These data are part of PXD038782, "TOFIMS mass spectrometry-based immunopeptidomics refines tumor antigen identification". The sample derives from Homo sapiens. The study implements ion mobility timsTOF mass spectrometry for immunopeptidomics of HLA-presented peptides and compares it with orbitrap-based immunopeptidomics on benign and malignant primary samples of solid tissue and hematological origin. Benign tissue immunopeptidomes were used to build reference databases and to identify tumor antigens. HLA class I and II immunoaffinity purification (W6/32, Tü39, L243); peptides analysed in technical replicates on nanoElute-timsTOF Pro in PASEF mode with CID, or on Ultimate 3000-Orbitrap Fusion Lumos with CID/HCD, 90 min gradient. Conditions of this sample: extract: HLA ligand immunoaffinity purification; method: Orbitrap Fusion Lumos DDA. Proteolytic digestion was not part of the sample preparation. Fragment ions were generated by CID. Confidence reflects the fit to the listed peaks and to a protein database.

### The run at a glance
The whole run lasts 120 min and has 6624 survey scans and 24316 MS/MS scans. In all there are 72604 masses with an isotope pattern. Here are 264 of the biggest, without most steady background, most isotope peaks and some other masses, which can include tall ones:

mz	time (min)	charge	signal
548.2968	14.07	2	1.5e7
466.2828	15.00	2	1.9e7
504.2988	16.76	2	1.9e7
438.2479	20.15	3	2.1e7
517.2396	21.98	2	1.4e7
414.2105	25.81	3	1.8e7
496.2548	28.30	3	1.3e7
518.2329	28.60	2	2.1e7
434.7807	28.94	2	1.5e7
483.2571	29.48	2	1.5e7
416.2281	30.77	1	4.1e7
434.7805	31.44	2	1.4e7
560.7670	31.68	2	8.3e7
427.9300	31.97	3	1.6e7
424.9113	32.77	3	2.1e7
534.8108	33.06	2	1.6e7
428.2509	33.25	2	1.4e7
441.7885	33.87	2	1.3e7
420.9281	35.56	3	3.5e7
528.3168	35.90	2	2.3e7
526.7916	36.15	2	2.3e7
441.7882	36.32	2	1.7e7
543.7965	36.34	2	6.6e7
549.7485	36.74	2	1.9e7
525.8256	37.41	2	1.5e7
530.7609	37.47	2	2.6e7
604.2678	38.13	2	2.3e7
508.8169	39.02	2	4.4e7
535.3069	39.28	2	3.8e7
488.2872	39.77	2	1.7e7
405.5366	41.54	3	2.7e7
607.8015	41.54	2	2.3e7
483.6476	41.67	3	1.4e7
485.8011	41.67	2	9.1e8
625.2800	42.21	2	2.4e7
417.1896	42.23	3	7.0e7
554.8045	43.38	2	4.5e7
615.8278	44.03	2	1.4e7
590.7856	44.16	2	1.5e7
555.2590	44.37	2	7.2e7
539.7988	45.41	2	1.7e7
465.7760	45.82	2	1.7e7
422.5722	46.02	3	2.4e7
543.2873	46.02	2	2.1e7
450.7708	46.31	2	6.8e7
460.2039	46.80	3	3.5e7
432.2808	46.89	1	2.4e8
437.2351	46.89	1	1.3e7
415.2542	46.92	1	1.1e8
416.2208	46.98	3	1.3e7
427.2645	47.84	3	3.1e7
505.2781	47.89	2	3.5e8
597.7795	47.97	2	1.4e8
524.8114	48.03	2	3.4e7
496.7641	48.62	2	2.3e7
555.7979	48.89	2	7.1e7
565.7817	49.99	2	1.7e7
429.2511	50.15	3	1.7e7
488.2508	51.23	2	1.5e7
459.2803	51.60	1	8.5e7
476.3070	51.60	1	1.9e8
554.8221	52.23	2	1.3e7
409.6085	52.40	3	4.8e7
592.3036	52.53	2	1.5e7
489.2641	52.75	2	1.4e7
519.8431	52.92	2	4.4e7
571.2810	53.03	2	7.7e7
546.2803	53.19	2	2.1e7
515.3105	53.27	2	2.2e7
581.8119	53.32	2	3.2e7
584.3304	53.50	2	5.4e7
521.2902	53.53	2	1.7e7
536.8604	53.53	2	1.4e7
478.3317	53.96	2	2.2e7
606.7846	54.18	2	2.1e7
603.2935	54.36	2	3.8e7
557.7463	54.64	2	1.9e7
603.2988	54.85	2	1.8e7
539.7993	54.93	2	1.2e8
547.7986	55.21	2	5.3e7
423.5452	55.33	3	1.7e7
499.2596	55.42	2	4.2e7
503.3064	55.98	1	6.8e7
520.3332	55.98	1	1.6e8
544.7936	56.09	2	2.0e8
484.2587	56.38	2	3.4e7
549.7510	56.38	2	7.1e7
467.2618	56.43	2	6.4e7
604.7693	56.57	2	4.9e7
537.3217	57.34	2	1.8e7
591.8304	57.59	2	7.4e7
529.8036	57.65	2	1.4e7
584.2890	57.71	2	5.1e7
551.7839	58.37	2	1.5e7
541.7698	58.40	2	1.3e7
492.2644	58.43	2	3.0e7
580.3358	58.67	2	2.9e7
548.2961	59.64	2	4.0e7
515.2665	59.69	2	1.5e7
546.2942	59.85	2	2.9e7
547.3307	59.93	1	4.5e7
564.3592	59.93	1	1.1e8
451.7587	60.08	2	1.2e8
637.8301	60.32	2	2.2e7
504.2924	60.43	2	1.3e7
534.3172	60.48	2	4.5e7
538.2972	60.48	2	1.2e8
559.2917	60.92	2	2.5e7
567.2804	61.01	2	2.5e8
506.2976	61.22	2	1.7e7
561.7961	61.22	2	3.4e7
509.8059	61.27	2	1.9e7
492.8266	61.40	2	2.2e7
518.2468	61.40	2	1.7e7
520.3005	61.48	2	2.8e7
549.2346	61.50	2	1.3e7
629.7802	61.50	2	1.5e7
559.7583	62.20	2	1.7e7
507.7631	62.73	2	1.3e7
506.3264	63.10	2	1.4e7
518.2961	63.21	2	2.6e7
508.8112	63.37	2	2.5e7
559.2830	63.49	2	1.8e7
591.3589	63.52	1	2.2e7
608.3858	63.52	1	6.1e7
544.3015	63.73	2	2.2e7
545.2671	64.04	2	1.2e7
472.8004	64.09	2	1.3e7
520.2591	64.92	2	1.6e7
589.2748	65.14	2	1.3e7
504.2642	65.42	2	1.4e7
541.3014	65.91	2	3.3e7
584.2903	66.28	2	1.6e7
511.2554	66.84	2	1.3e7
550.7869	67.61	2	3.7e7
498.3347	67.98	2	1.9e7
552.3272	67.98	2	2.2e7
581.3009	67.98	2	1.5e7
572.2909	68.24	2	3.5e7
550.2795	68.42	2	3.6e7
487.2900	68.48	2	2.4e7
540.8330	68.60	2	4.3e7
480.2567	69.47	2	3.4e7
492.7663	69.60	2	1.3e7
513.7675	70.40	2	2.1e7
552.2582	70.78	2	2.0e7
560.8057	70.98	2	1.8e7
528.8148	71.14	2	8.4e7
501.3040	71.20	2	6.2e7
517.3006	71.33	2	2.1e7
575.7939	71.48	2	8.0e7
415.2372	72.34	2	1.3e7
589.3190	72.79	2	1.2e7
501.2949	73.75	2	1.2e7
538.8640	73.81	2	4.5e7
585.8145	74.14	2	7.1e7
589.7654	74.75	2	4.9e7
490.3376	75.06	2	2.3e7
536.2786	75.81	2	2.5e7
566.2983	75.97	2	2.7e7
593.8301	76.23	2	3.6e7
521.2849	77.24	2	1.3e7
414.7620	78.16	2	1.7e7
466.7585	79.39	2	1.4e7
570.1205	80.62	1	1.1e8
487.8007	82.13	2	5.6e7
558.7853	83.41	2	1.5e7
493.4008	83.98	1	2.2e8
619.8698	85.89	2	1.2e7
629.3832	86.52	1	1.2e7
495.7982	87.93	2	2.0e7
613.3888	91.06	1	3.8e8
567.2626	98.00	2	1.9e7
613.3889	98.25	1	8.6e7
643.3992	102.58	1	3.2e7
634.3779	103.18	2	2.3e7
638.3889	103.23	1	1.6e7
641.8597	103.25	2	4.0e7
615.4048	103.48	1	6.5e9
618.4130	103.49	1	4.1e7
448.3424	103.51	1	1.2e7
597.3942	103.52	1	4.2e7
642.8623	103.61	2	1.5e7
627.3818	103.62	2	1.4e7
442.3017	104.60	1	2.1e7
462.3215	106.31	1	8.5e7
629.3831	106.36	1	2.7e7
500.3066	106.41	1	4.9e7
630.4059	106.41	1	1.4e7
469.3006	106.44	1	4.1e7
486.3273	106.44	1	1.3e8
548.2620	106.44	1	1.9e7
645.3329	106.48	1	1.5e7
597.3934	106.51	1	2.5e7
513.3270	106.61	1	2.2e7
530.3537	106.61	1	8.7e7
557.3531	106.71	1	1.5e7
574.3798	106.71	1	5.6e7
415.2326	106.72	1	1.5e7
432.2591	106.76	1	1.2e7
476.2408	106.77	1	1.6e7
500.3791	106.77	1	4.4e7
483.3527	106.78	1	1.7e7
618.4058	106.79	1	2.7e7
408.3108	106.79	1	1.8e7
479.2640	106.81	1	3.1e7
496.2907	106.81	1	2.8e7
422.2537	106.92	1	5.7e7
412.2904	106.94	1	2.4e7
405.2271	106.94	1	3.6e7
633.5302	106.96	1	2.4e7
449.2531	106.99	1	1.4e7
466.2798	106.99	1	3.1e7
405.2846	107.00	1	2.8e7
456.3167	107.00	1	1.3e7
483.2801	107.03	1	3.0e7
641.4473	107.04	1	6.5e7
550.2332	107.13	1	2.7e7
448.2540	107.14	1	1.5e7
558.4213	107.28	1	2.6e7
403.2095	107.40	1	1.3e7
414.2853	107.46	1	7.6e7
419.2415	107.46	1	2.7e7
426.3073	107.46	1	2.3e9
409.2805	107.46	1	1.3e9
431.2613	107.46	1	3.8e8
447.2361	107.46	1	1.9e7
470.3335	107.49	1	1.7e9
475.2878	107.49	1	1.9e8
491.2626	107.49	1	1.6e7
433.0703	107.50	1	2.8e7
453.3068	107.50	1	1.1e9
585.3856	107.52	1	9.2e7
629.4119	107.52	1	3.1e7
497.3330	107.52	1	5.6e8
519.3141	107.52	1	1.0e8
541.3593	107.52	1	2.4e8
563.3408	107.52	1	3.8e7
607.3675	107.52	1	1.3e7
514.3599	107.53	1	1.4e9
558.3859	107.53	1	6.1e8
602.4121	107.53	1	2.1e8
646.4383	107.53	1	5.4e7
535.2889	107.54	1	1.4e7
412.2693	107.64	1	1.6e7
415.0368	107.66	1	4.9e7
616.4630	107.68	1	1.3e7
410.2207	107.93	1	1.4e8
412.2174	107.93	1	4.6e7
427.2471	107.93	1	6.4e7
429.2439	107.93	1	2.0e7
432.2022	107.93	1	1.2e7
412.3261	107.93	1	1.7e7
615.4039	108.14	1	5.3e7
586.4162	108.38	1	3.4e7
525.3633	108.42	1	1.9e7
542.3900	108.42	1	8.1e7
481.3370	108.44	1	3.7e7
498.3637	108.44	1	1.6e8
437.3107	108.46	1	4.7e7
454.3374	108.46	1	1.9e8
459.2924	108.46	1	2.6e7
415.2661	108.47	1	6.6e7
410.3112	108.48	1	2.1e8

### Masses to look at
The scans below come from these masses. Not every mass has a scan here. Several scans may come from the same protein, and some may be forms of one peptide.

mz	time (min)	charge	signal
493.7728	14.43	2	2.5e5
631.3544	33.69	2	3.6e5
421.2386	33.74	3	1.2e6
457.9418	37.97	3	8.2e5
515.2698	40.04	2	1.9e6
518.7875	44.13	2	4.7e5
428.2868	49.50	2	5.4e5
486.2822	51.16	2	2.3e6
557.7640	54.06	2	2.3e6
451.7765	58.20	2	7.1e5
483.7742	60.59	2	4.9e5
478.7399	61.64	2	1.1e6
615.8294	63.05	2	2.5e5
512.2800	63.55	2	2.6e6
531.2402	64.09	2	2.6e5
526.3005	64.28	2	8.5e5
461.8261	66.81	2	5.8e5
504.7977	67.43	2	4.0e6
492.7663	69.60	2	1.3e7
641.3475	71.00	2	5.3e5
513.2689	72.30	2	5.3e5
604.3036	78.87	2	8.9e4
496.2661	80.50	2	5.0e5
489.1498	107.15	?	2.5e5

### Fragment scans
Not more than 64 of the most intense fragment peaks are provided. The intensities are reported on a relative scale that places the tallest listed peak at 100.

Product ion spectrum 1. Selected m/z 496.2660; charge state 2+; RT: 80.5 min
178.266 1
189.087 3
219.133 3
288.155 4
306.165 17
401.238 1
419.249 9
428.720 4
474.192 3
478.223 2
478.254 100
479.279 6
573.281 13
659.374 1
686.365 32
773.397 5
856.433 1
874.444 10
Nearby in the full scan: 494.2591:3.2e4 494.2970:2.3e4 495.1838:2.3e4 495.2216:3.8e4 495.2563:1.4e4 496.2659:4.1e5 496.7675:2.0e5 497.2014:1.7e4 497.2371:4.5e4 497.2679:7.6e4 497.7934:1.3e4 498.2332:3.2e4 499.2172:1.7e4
First choice: WPFAAISTV
Assignment confidence: 99%
Fragment assignments:
ion	m/z
int. ST	189.087
y2	219.133
y3-H2O	288.155
y3	306.165
y4-H2O	401.238
y4	419.249
b5	573.281
b6	686.365
b7	773.397
b8-H2O	856.433
b8	874.444

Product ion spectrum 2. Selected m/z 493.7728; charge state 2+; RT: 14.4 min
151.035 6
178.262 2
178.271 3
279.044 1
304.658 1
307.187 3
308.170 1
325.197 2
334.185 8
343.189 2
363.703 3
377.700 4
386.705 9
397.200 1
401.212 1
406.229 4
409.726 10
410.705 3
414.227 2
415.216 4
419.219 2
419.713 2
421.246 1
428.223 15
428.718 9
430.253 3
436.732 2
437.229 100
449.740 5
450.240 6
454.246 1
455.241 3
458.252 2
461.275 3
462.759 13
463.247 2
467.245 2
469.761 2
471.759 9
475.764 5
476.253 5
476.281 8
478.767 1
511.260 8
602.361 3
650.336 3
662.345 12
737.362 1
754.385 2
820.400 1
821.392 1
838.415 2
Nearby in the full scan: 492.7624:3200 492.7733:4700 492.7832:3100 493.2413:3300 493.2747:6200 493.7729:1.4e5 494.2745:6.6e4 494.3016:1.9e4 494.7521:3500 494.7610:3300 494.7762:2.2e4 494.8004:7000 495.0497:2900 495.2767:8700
First choice: RPAADTRSI
Assignment confidence: 80%
Lower-ranked matches: RPAADRTSI [5%]
The peaks leave doubt about the order of one residue pair.
Fragment assignments (first sequence):
ion	m/z
b3-H2O	307.187
b3-NH3	308.170
b3	325.197
b8-H2O^2	419.219
b8-NH3^2	419.713
b8^2	428.223
y4	476.281
b5	511.260
y6	662.345
b8-NH3	838.415

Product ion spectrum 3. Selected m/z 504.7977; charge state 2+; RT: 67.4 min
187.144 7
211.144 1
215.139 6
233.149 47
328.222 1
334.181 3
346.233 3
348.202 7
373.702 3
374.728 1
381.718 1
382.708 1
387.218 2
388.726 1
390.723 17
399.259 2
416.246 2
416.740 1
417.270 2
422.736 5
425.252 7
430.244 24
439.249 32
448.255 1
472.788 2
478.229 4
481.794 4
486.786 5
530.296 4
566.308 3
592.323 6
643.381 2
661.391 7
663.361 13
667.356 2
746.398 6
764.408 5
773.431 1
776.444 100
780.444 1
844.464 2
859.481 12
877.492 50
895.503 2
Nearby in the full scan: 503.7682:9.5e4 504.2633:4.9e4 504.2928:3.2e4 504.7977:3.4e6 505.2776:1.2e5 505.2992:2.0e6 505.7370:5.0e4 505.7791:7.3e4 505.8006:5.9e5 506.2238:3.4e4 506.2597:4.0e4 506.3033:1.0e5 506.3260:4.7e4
First choice: LPHPFAITI
Assignment confidence: 85%
Lower-ranked matches: LPHPFALTL [15%]
I/L variants: identical fragment masses.
Fragment assignments (first sequence):
ion	m/z
b2	211.144
y2-H2O	215.139
y2	233.149
y3-H2O	328.222
y3	346.233
b3	348.202
b7^2	388.726
y7-H2O^2	390.723
y4-H2O	399.259
y4	417.270
b8-H2O^2	430.244
b8^2	439.249
y8^2	448.255
int. PFAIT	530.296
b5	592.323
y6-H2O	643.381
y6	661.391
b6	663.361
b7	776.444
y7-H2O	780.444
b8-H2O	859.481
b8	877.492
y8	895.503

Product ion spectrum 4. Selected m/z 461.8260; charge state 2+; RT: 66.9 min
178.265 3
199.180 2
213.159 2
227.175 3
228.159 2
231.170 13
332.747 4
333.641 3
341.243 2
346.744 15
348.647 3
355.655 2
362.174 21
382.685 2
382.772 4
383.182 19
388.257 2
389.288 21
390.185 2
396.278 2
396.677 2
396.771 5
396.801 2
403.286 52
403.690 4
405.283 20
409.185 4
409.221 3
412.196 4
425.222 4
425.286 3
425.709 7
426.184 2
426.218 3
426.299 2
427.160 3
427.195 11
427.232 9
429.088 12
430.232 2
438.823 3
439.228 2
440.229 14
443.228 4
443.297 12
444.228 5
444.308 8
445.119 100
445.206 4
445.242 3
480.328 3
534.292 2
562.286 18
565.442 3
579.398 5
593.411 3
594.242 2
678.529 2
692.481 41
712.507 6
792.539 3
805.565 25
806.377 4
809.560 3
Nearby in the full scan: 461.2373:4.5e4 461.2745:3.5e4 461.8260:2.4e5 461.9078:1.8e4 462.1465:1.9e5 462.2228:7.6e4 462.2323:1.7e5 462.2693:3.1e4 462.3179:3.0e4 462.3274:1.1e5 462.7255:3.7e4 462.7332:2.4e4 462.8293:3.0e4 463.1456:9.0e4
First choice: LPIRVLLV
Assignment confidence: 75%
Lower-ranked matches: LPLRVLIV [25%]
I/L variants: identical fragment masses.
Fragment assignments (first sequence):
ion	m/z
y2-H2O	213.159
y2	231.170
b6^2	346.744
y7-NH3^2	396.771
b7^2	403.286
y7^2	405.283
b4	480.328
b5	579.398
b6	692.481
y6	712.507
y7-NH3	792.539
b7	805.565
y7	809.560

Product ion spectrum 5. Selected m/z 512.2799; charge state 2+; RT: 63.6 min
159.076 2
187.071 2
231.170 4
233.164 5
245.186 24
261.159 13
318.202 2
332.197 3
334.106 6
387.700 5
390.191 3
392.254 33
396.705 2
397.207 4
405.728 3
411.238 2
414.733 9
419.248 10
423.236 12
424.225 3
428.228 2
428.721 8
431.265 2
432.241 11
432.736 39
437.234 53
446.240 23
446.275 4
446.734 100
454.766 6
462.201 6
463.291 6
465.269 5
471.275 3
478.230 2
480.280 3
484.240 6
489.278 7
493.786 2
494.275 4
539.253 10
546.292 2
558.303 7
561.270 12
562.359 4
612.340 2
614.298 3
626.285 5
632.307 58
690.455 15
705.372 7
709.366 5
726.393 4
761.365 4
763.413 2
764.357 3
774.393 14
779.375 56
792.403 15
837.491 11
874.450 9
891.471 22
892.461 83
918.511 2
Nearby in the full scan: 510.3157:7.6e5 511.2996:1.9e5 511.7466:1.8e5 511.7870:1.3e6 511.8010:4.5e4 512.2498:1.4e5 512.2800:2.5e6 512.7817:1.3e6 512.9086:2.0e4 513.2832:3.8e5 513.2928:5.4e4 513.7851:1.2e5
First choice: DAM[+15.9949]KVAFLI
Assignment confidence: 99%
Fragment assignments:
ion	m/z
a2	159.076
b2	187.071
int. FL-CO	233.164
y2	245.186
int. FL	261.159
int. AFL	332.197
b3	334.106
b7^2	390.191
y3	392.254
y7^2	419.248
int. VAFL	431.265
int. AM[+15.9949]KV	446.240
int. KVAF	446.275
b8^2	446.734
y8^2	454.766
b4	462.201
y4	463.291
precursor-CH4SO^2	480.280
b5	561.270
y5	562.359
b6-H2O	614.298
b6	632.307
y6	690.455
b7-H2O	761.365
b7	779.375
y7	837.491
b8-H2O	874.450
b8	892.461

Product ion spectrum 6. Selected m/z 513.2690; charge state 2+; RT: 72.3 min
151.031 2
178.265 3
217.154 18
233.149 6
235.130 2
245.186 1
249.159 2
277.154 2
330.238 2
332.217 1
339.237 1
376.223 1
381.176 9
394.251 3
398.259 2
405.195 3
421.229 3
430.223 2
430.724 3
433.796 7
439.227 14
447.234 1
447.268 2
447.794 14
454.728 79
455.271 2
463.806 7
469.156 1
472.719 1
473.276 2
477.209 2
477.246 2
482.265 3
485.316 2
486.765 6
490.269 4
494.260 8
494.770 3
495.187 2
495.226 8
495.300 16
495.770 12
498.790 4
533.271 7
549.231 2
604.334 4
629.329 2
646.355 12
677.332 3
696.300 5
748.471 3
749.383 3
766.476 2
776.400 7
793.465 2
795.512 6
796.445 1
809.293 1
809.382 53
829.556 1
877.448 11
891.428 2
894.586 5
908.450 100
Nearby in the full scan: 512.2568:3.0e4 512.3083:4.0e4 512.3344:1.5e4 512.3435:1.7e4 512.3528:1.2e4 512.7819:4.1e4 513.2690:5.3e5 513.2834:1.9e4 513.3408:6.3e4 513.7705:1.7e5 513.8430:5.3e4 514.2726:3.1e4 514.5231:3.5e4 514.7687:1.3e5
First choice: SPYNSFIVV
Assignment confidence: 85%
Fragment assignments:
ion	m/z
y2	217.154
y3	330.238
b5	549.231
b6	696.300
b7	809.382
b8-NH3	891.428
b8	908.450

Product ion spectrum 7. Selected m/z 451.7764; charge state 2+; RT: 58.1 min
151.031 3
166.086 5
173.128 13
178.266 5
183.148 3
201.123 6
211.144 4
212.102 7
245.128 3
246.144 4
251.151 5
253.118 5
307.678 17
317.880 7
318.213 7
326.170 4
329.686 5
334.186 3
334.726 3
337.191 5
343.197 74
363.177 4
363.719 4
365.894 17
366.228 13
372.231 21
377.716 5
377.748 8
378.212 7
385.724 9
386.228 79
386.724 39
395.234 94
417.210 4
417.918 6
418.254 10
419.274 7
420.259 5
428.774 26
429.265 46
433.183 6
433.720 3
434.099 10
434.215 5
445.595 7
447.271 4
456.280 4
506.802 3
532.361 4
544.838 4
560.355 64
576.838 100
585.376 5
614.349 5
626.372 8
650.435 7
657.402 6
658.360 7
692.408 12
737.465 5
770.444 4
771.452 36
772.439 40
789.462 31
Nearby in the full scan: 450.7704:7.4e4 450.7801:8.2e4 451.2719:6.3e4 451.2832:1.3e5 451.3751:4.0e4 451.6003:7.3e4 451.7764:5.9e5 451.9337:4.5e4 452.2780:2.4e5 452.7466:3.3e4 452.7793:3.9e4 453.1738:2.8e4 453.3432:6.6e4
First choice: IPVHLPNI
Assignment confidence: 99%
Fragment assignments:
ion	m/z
a2	183.148
b2	211.144
int. PN	212.102
y2	246.144
int. HL	251.151
y3-NH3	326.170
int. PVH	334.186
y3	343.197
b7-NH3^2	377.716
b7^2	386.228
y7-NH3^2	386.724
y7^2	395.234
a4	419.274
b4	447.271
y4	456.280
a5	532.361
b5	560.355
b6	657.402
y6	692.408
b7	771.452
y7-NH3	772.439
y7	789.462

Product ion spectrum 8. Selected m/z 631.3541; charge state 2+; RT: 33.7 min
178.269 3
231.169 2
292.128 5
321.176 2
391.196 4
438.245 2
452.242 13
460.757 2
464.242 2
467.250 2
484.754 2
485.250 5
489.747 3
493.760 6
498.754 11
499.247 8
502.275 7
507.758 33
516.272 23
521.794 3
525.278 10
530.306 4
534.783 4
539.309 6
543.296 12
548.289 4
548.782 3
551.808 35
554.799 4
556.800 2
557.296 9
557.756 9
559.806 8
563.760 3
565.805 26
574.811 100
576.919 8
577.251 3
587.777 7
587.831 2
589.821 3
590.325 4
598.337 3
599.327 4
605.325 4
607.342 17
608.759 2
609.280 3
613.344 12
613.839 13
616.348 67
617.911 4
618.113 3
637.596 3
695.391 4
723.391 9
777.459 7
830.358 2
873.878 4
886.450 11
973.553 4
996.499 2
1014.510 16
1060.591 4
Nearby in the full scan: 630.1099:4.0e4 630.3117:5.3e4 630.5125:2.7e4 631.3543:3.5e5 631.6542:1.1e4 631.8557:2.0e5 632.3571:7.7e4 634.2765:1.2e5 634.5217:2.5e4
First choice: SPSGRRVYQVL
Assignment confidence: 99%
Fragment assignments:
ion	m/z
y2	231.169
b6^2	321.176
int. VYQ	391.196
b8^2	452.242
b5	485.250
b9-NH3^2	507.758
b9^2	516.272
y9-H2O^2	530.306
y9^2	539.309
b10-H2O^2	556.800
b10-NH3^2	557.296
b10^2	565.805
y10^2	587.831
b7-NH3	723.391
y6	777.459
b8-NH3	886.450
y8-NH3	973.553
b9-NH3	1014.510
y9-NH3	1060.591

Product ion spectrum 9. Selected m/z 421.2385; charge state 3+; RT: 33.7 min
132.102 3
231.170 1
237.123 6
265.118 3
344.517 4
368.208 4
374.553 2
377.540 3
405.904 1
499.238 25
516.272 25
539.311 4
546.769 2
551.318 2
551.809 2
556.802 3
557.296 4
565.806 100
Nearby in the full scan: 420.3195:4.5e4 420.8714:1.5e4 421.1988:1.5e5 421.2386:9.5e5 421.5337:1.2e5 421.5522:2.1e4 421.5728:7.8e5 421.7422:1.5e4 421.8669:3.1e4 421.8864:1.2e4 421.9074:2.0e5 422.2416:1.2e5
Same neutral mass as scan 8, in a different charge state and at about the same time. The peaks in common include that scan's b9^2, b10^2, y2 and y9^2.
First choice: SPSGRRVYQVL
Assignment confidence: 90%
Fragment assignments:
ion	m/z
y1	132.102
y2	231.170
b9^2	516.272
y9^2	539.311
b10-H2O^2	556.802
b10-NH3^2	557.296
b10^2	565.806

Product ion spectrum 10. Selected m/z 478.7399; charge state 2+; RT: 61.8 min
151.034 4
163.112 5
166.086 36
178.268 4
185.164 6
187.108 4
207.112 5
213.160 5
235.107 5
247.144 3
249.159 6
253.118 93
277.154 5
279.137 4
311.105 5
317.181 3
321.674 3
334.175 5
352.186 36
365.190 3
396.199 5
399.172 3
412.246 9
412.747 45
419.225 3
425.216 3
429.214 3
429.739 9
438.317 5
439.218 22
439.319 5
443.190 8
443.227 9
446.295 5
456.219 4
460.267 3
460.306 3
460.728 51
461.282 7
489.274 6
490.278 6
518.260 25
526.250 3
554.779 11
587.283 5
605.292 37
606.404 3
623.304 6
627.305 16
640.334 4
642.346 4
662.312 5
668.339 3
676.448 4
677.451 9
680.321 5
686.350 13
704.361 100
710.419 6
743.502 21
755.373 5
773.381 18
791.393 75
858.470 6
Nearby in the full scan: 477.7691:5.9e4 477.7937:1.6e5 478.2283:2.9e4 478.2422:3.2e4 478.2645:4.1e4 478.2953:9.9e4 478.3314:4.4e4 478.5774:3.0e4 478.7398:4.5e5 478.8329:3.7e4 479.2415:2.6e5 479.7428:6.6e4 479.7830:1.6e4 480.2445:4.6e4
First choice: LYGPSSVSF
Assignment confidence: 99%
Fragment assignments:
ion	m/z
y1	166.086
int. SV	187.108
y2-H2O	235.107
a2	249.159
y2	253.118
b2	277.154
b3	334.175
y3	352.186
y4	439.218
b5	518.260
y5	526.250
b6-H2O	587.283
b6	605.292
y6	623.304
y7-H2O	662.312
y7	680.321
b7-H2O	686.350
b7	704.361
b8-H2O	773.381
b8	791.393

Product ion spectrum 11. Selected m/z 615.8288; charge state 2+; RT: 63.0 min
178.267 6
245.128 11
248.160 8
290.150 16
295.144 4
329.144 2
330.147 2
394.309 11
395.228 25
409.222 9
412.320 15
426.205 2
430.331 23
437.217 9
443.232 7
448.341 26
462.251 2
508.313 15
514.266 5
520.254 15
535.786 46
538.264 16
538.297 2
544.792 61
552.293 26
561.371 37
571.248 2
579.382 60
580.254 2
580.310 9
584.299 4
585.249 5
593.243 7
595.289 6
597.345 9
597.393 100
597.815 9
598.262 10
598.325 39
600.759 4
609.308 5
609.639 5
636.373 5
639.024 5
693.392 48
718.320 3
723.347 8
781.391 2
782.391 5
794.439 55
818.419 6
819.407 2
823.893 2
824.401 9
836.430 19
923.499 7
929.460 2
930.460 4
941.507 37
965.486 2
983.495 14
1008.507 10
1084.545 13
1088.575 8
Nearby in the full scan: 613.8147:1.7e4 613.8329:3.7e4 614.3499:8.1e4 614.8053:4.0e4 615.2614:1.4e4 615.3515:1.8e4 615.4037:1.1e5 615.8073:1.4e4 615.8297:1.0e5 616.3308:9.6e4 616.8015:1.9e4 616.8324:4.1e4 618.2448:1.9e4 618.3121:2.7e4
First choice: AAFFTGQIFTK
Assignment confidence: 99%
Fragment assignments:
ion	m/z
y2	248.160
b3	290.150
int. FF	295.144
y3	395.228
a4	409.222
b4	437.217
y8-H2O^2	462.251
y4	508.313
b5-H2O	520.254
y9-H2O^2	535.786
b5	538.264
y9^2	544.792
y10^2	580.310
b6	595.289
y5	636.373
y6	693.392
b7	723.347
y7	794.439
b8-H2O	818.419
b8-NH3	819.407
b8	836.430
y8-H2O	923.499
y8	941.507
b9-H2O	965.486
b9	983.495
b10	1084.545
y9	1088.575

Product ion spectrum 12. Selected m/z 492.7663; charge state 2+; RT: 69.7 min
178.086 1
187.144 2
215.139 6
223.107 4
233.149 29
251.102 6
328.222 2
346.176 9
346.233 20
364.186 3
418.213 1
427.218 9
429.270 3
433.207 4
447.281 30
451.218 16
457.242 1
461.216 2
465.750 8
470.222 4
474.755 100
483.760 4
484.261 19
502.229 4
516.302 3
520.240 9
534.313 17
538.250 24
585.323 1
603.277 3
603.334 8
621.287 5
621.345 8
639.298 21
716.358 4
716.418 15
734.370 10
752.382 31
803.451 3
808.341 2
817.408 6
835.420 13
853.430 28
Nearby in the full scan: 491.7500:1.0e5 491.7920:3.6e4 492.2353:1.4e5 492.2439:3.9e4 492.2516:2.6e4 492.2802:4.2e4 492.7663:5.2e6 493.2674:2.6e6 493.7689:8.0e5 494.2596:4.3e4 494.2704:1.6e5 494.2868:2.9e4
First choice: YSLSSTLTL
Assignment confidence: 99%
Fragment assignments:
ion	m/z
y2-H2O	215.139
a2	223.107
y2	233.149
b2	251.102
y3-H2O	328.222
b3-H2O	346.176
y3	346.233
b3	364.186
y4-H2O	429.270
b4-H2O	433.207
y4	447.281
b4	451.218
precursor-H2O^2	483.760
y5-H2O	516.302
b5-H2O	520.240
y5	534.313
b5	538.250
y6-H2O	603.334
b6-H2O	621.287
y6	621.345
b6	639.298
y7-H2O	716.418
b7-H2O	734.370
b7	752.382
y8-H2O	803.451
b8-H2O	835.420
b8	853.430

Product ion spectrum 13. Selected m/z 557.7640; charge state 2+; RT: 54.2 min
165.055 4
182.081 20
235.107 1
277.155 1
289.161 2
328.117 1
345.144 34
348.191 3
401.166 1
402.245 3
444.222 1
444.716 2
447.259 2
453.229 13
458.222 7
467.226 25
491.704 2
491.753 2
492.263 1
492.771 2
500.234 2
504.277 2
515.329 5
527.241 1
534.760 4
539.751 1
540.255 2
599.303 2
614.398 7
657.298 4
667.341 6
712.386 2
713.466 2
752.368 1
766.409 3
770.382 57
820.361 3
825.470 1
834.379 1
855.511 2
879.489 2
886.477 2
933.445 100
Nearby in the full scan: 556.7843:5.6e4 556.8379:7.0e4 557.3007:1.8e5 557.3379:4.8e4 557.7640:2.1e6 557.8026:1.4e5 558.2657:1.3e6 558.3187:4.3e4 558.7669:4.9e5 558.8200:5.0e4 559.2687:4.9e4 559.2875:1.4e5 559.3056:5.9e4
First choice: AVHDSFLYY
Assignment confidence: 90%
Fragment assignments:
ion	m/z
y1	182.081
int. SF	235.107
int. LY	277.155
y2	345.144
int. SFL	348.191
b8^2	467.226
b6	657.298
b7-H2O	752.368
b7	770.382
b8	933.445

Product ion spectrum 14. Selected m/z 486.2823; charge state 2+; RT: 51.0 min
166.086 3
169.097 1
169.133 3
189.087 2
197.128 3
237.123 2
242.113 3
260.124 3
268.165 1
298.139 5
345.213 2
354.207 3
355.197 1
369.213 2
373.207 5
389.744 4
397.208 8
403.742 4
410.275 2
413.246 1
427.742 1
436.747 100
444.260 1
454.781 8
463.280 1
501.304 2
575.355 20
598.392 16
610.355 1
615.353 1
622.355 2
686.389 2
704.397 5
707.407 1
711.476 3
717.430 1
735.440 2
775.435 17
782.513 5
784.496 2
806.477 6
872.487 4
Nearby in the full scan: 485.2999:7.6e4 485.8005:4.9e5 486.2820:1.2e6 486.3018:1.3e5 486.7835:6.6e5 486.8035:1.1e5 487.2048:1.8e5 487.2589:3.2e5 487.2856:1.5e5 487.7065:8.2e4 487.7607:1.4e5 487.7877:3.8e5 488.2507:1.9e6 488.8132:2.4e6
First choice: VPAEPKLAF
Assignment confidence: 99%
Fragment assignments:
ion	m/z
y1	166.086
int. PA	169.097
a2	169.133
b2	197.128
y2	237.123
b3	268.165
int. PAE	298.139
int. EPK	355.197
a4	369.213
b4	397.208
b8^2	403.742
int. PKLA	410.275
y8-H2O^2	427.742
y8^2	436.747
y5	575.355
b6	622.355
y6-H2O	686.389
y6	704.397
b7-H2O	717.430
b7	735.440
y7	775.435
b8	806.477
y8	872.487
Likely interfering peptide: TSALPIIQK/2 at m/z 485.80, with b2 189.087, b3 260.124, b4 373.207, y5 598.392, y6 711.476, y7 782.513

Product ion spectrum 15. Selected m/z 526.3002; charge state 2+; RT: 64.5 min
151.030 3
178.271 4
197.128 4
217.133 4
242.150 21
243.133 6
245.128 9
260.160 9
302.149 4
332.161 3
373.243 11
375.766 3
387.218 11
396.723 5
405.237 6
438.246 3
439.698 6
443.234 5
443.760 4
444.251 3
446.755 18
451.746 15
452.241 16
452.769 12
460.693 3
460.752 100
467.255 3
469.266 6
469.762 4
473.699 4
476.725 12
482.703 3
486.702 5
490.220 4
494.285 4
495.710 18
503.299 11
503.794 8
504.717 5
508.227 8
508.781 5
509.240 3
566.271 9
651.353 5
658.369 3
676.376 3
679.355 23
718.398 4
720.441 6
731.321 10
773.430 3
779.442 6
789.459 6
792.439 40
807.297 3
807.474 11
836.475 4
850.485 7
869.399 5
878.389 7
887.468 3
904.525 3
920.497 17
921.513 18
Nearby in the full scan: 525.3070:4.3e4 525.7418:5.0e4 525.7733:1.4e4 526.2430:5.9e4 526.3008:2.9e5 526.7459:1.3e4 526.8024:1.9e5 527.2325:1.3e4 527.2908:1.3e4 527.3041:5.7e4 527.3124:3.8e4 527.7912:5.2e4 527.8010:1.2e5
First choice: FPSPHILQI
Assignment confidence: 99%
Fragment assignments:
ion	m/z
a2	217.133
y2-H2O	242.150
y2-NH3	243.133
b2	245.128
y2	260.160
b3	332.161
y3	373.243
b7^2	396.723
y8-H2O^2	443.760
y8-NH3^2	444.251
b8-H2O^2	451.746
b8-NH3^2	452.241
y8^2	452.769
b8^2	460.752
b5	566.271
b6	679.355
y6	720.441
y7-H2O	789.459
b7	792.439
y7	807.474
y8	904.525
b8	920.497

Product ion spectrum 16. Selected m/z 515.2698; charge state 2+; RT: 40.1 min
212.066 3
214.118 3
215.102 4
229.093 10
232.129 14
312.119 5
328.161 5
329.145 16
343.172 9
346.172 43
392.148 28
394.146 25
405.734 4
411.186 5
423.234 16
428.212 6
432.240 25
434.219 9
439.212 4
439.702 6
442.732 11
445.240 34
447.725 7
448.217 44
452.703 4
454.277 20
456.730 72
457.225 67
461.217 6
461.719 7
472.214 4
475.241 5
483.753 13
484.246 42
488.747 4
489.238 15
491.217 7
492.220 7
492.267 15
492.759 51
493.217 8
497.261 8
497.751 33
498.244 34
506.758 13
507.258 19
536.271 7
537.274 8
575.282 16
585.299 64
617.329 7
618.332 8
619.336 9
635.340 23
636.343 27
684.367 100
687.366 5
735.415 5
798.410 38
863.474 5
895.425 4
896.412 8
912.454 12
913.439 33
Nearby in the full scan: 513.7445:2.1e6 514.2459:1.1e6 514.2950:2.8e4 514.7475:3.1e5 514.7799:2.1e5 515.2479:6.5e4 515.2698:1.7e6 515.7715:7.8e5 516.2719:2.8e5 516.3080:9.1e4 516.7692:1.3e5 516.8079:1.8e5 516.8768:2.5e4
First choice: DAREIVNNV
Assignment confidence: 99%
Fragment assignments:
ion	m/z
y2-H2O	214.118
y2-NH3	215.102
int. NN	229.093
y2	232.129
y3-H2O	328.161
y3-NH3	329.145
b3	343.172
y3	346.172
y4-NH3	428.212
y4	445.240
b8-H2O^2	447.725
b8-NH3^2	448.217
b8^2	456.730
b4	472.214
precursor-NH3^2	506.758
b5	585.299
b6	684.367
y6	687.366
b7	798.410
b8-NH3	895.425
b8	912.454
Likely interfering peptide: VYTATVPEM[+15.9949]/2 at m/z 513.74, with y3 392.148, y4 491.217, b5 536.271, b6 635.340

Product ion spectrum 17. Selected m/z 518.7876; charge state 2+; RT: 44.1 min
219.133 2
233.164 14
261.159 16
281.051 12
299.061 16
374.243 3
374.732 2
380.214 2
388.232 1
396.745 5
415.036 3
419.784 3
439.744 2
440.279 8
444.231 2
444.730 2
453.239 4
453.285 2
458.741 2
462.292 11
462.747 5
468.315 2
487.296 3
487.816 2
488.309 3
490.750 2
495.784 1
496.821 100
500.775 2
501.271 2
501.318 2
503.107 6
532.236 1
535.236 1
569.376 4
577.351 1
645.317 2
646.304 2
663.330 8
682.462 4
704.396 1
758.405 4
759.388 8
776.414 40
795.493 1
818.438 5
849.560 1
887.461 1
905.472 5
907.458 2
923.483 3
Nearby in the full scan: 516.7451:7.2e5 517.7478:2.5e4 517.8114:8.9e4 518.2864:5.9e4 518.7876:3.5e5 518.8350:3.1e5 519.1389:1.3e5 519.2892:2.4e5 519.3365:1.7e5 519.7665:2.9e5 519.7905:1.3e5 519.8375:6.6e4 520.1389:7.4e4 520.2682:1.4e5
First choice: IFIKDSNSL
Assignment confidence: 99%
Fragment assignments:
ion	m/z
y2	219.133
a2	233.164
b2	261.159
b3	374.243
b8-H2O^2	444.231
b8-NH3^2	444.730
b8^2	453.239
y5	535.236
y6-H2O	645.317
y6-NH3	646.304
y6	663.330
b6	704.396
y7-H2O	758.405
y7-NH3	759.388
y7	776.414
b7	818.438
b8-H2O	887.461
b8	905.472
y8	923.483

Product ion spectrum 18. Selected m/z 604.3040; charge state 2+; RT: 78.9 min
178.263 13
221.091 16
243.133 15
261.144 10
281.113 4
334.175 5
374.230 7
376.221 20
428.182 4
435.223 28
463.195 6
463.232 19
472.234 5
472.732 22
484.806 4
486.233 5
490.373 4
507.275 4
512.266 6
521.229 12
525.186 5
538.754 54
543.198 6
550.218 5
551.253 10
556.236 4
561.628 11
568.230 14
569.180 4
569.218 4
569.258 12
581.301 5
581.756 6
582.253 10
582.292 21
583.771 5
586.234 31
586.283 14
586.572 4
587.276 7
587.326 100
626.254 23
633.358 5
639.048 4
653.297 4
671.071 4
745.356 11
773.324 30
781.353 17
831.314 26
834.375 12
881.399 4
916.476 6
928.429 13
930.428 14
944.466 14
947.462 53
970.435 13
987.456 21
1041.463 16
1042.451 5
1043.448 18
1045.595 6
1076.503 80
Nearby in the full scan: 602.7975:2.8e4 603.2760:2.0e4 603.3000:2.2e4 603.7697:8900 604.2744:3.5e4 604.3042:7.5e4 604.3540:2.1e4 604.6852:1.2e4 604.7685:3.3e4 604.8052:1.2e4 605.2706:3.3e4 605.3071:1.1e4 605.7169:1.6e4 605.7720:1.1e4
First choice: AYGPPSNFLEI
Assignment confidence: 99%
Fragment assignments:
ion	m/z
y2-H2O	243.133
y2	261.144
y3	374.230
b5	486.233
b8	834.375
y8	916.476
b9-NH3	930.428
b9	947.462
b10	1076.503

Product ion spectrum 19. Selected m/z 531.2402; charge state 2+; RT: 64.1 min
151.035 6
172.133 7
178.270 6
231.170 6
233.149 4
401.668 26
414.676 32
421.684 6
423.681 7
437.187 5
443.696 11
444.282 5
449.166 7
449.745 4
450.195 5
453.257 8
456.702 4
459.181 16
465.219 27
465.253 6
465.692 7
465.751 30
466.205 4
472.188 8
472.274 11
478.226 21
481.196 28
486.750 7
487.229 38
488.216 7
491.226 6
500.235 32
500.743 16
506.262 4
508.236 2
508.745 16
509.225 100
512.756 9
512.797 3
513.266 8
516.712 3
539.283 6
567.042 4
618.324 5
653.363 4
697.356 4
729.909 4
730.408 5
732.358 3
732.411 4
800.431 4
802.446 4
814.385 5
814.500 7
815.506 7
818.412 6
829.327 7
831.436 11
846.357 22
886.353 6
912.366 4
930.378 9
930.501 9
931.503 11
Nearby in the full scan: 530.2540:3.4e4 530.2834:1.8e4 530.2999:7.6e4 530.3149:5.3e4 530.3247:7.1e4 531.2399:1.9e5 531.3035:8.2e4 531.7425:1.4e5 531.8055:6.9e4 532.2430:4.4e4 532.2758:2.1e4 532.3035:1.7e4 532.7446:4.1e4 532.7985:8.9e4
First choice: unknown

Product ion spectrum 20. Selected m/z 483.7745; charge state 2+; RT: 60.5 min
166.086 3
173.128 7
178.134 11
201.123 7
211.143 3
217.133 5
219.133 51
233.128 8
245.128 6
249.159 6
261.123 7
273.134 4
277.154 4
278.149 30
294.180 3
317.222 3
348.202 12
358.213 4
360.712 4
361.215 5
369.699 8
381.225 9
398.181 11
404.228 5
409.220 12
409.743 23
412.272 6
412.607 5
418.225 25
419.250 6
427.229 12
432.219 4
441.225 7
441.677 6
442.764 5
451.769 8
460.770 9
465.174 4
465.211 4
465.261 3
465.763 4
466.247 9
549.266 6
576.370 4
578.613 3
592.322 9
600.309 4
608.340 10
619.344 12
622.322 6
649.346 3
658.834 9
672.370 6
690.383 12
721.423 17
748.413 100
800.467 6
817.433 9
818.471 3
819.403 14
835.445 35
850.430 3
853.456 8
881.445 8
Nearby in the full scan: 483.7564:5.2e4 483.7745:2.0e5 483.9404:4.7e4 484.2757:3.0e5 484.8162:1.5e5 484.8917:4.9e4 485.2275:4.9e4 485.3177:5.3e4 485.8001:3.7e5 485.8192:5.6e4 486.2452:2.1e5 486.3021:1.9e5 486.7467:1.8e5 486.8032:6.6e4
First choice: IPHPFGVSL
Assignment confidence: 99%
Fragment assignments:
ion	m/z
y2-H2O	201.123
b2	211.143
int. PF-CO	217.133
y2	219.133
int. PF	245.128
b3	348.202
y7-H2O^2	369.699
b8-H2O^2	409.220
b8^2	418.225
y8^2	427.229
b5	592.322
y6	619.344
b6	649.346
b7	748.413
b8-H2O	817.433
b8	835.445
y8	853.456

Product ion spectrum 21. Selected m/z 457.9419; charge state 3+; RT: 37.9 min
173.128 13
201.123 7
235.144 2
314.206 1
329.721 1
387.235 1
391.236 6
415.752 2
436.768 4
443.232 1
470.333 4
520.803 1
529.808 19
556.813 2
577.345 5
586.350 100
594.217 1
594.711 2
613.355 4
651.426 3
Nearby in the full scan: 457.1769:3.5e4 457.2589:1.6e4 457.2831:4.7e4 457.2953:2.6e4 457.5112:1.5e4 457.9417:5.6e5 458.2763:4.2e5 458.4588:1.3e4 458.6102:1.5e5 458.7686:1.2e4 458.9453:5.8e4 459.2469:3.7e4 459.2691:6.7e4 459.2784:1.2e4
First choice: SIIWVDRNLKK
Assignment confidence: 99%
Fragment assignments:
ion	m/z
a2	173.128
b2	201.123
b3	314.206
y5^2	329.721
y6^2	387.235
y9^3	391.236
y7^2	436.768
y8-H2O^2	520.803
y8^2	529.808
y9-H2O^2	577.345
y9^2	586.350
b10^2	613.355

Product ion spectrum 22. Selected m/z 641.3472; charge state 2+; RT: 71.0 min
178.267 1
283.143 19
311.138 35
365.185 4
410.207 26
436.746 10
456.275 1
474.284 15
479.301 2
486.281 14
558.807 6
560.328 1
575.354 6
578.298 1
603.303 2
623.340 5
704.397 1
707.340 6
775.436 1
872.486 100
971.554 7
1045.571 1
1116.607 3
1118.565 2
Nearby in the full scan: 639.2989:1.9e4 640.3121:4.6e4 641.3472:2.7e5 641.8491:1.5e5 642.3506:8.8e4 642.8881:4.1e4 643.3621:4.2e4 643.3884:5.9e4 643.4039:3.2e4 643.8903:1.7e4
Relative to scan 14, the neutral mass is about 310.13 Da heavier. Recurring here: that scan's y5, y6, y7, y8 and y8^2. Moved by the same mass, divided by the ion's charge: scan 14's b3 to 578.298 (b5 here), b4 to 707.340 (b6 here), b7 to 1045.571 (b9 here), b8 to 1116.607 (b10 here), b8^2 to 558.807 (b10^2 here).
First choice: FYVPAEPKLAF
Assignment confidence: 99%
Fragment assignments:
ion	m/z
a2	283.143
b2	311.138
b3	410.207
y8^2	436.746
y9^2	486.281
b10^2	558.807
y5	575.354
b5	578.298
y6	704.397
b6	707.340
y7	775.436
y8	872.486
y9	971.554
b9	1045.571
b10	1116.607

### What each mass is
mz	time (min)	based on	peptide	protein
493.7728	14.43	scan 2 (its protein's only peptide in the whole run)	RPAADTRSI (uncertain)	ARHGAP23, if the peptide is right (rests on one peptide)
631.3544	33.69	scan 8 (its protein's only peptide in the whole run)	SPSGRRVYQVL	ZSWIM7 (rests on one peptide)
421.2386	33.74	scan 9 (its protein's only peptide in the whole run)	SPSGRRVYQVL	ZSWIM7 (rests on one peptide)
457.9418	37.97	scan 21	SIIWVDRNLKK	LRP2
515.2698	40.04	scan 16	DAREIVNNV	TOP2B
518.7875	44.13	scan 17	IFIKDSNSL	SF3A1
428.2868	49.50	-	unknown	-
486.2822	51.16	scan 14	VPAEPKLAF	RPL7
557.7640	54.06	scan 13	AVHDSFLYY	LRP2
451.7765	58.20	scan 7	IPVHLPNI	KDM5C (or a close relative)
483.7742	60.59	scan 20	IPHPFGVSL	LRP2
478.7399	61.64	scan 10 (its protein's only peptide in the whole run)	LYGPSSVSF	SERPINH1 (rests on one peptide)
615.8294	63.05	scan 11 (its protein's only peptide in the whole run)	AAFFTGQIFTK	KRIT1 (rests on one peptide)
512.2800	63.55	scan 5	DAM[+15.9949]KVAFLI	LDOC1
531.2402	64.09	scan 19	unknown	-
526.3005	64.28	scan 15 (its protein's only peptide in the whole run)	FPSPHILQI	ZBTB18 (rests on one peptide)
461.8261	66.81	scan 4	LPIRVLLV (I or L uncertain)	LPCAT2 (or a close relative)
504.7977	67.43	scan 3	LPHPFAITI	LRP2 (or a close relative)
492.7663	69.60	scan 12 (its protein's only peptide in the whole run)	YSLSSTLTL	IGKC (or a close relative) (rests on one peptide)
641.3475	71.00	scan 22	FYVPAEPKLAF	RPL7
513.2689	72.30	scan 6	SPYNSFIVV	LRP2
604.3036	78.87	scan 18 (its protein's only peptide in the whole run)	AYGPPSNFLEI	SNX3 (or a close relative) (rests on one peptide)
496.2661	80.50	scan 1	WPFAAISTV	LPCAT2
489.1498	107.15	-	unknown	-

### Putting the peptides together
- Scans 1 and 4: 2 peptides of Lysophosphatidylcholine acyltransferase 2 (LPCAT2, Q7L5N7). These scans cover residues 66-73 and 81-89 of its 544 residues. 1 of the peptides could also come from a close relative.
- Scans 3, 6, 13, 20 and 21: 5 peptides of Low-density lipoprotein receptor-related protein 2 (LRP2, P98164). These scans cover residues 601-609, 1967-1975, 2059-2067, 2289-2299 and 3407-3415 of its 4655 residues. 1 of the peptides could also come from a close relative.
- Scans 14 and 22: 2 peptides of Large ribosomal subunit protein uL30 (RPL7, P18124). These scans cover residues 81-91 of its 248 residues.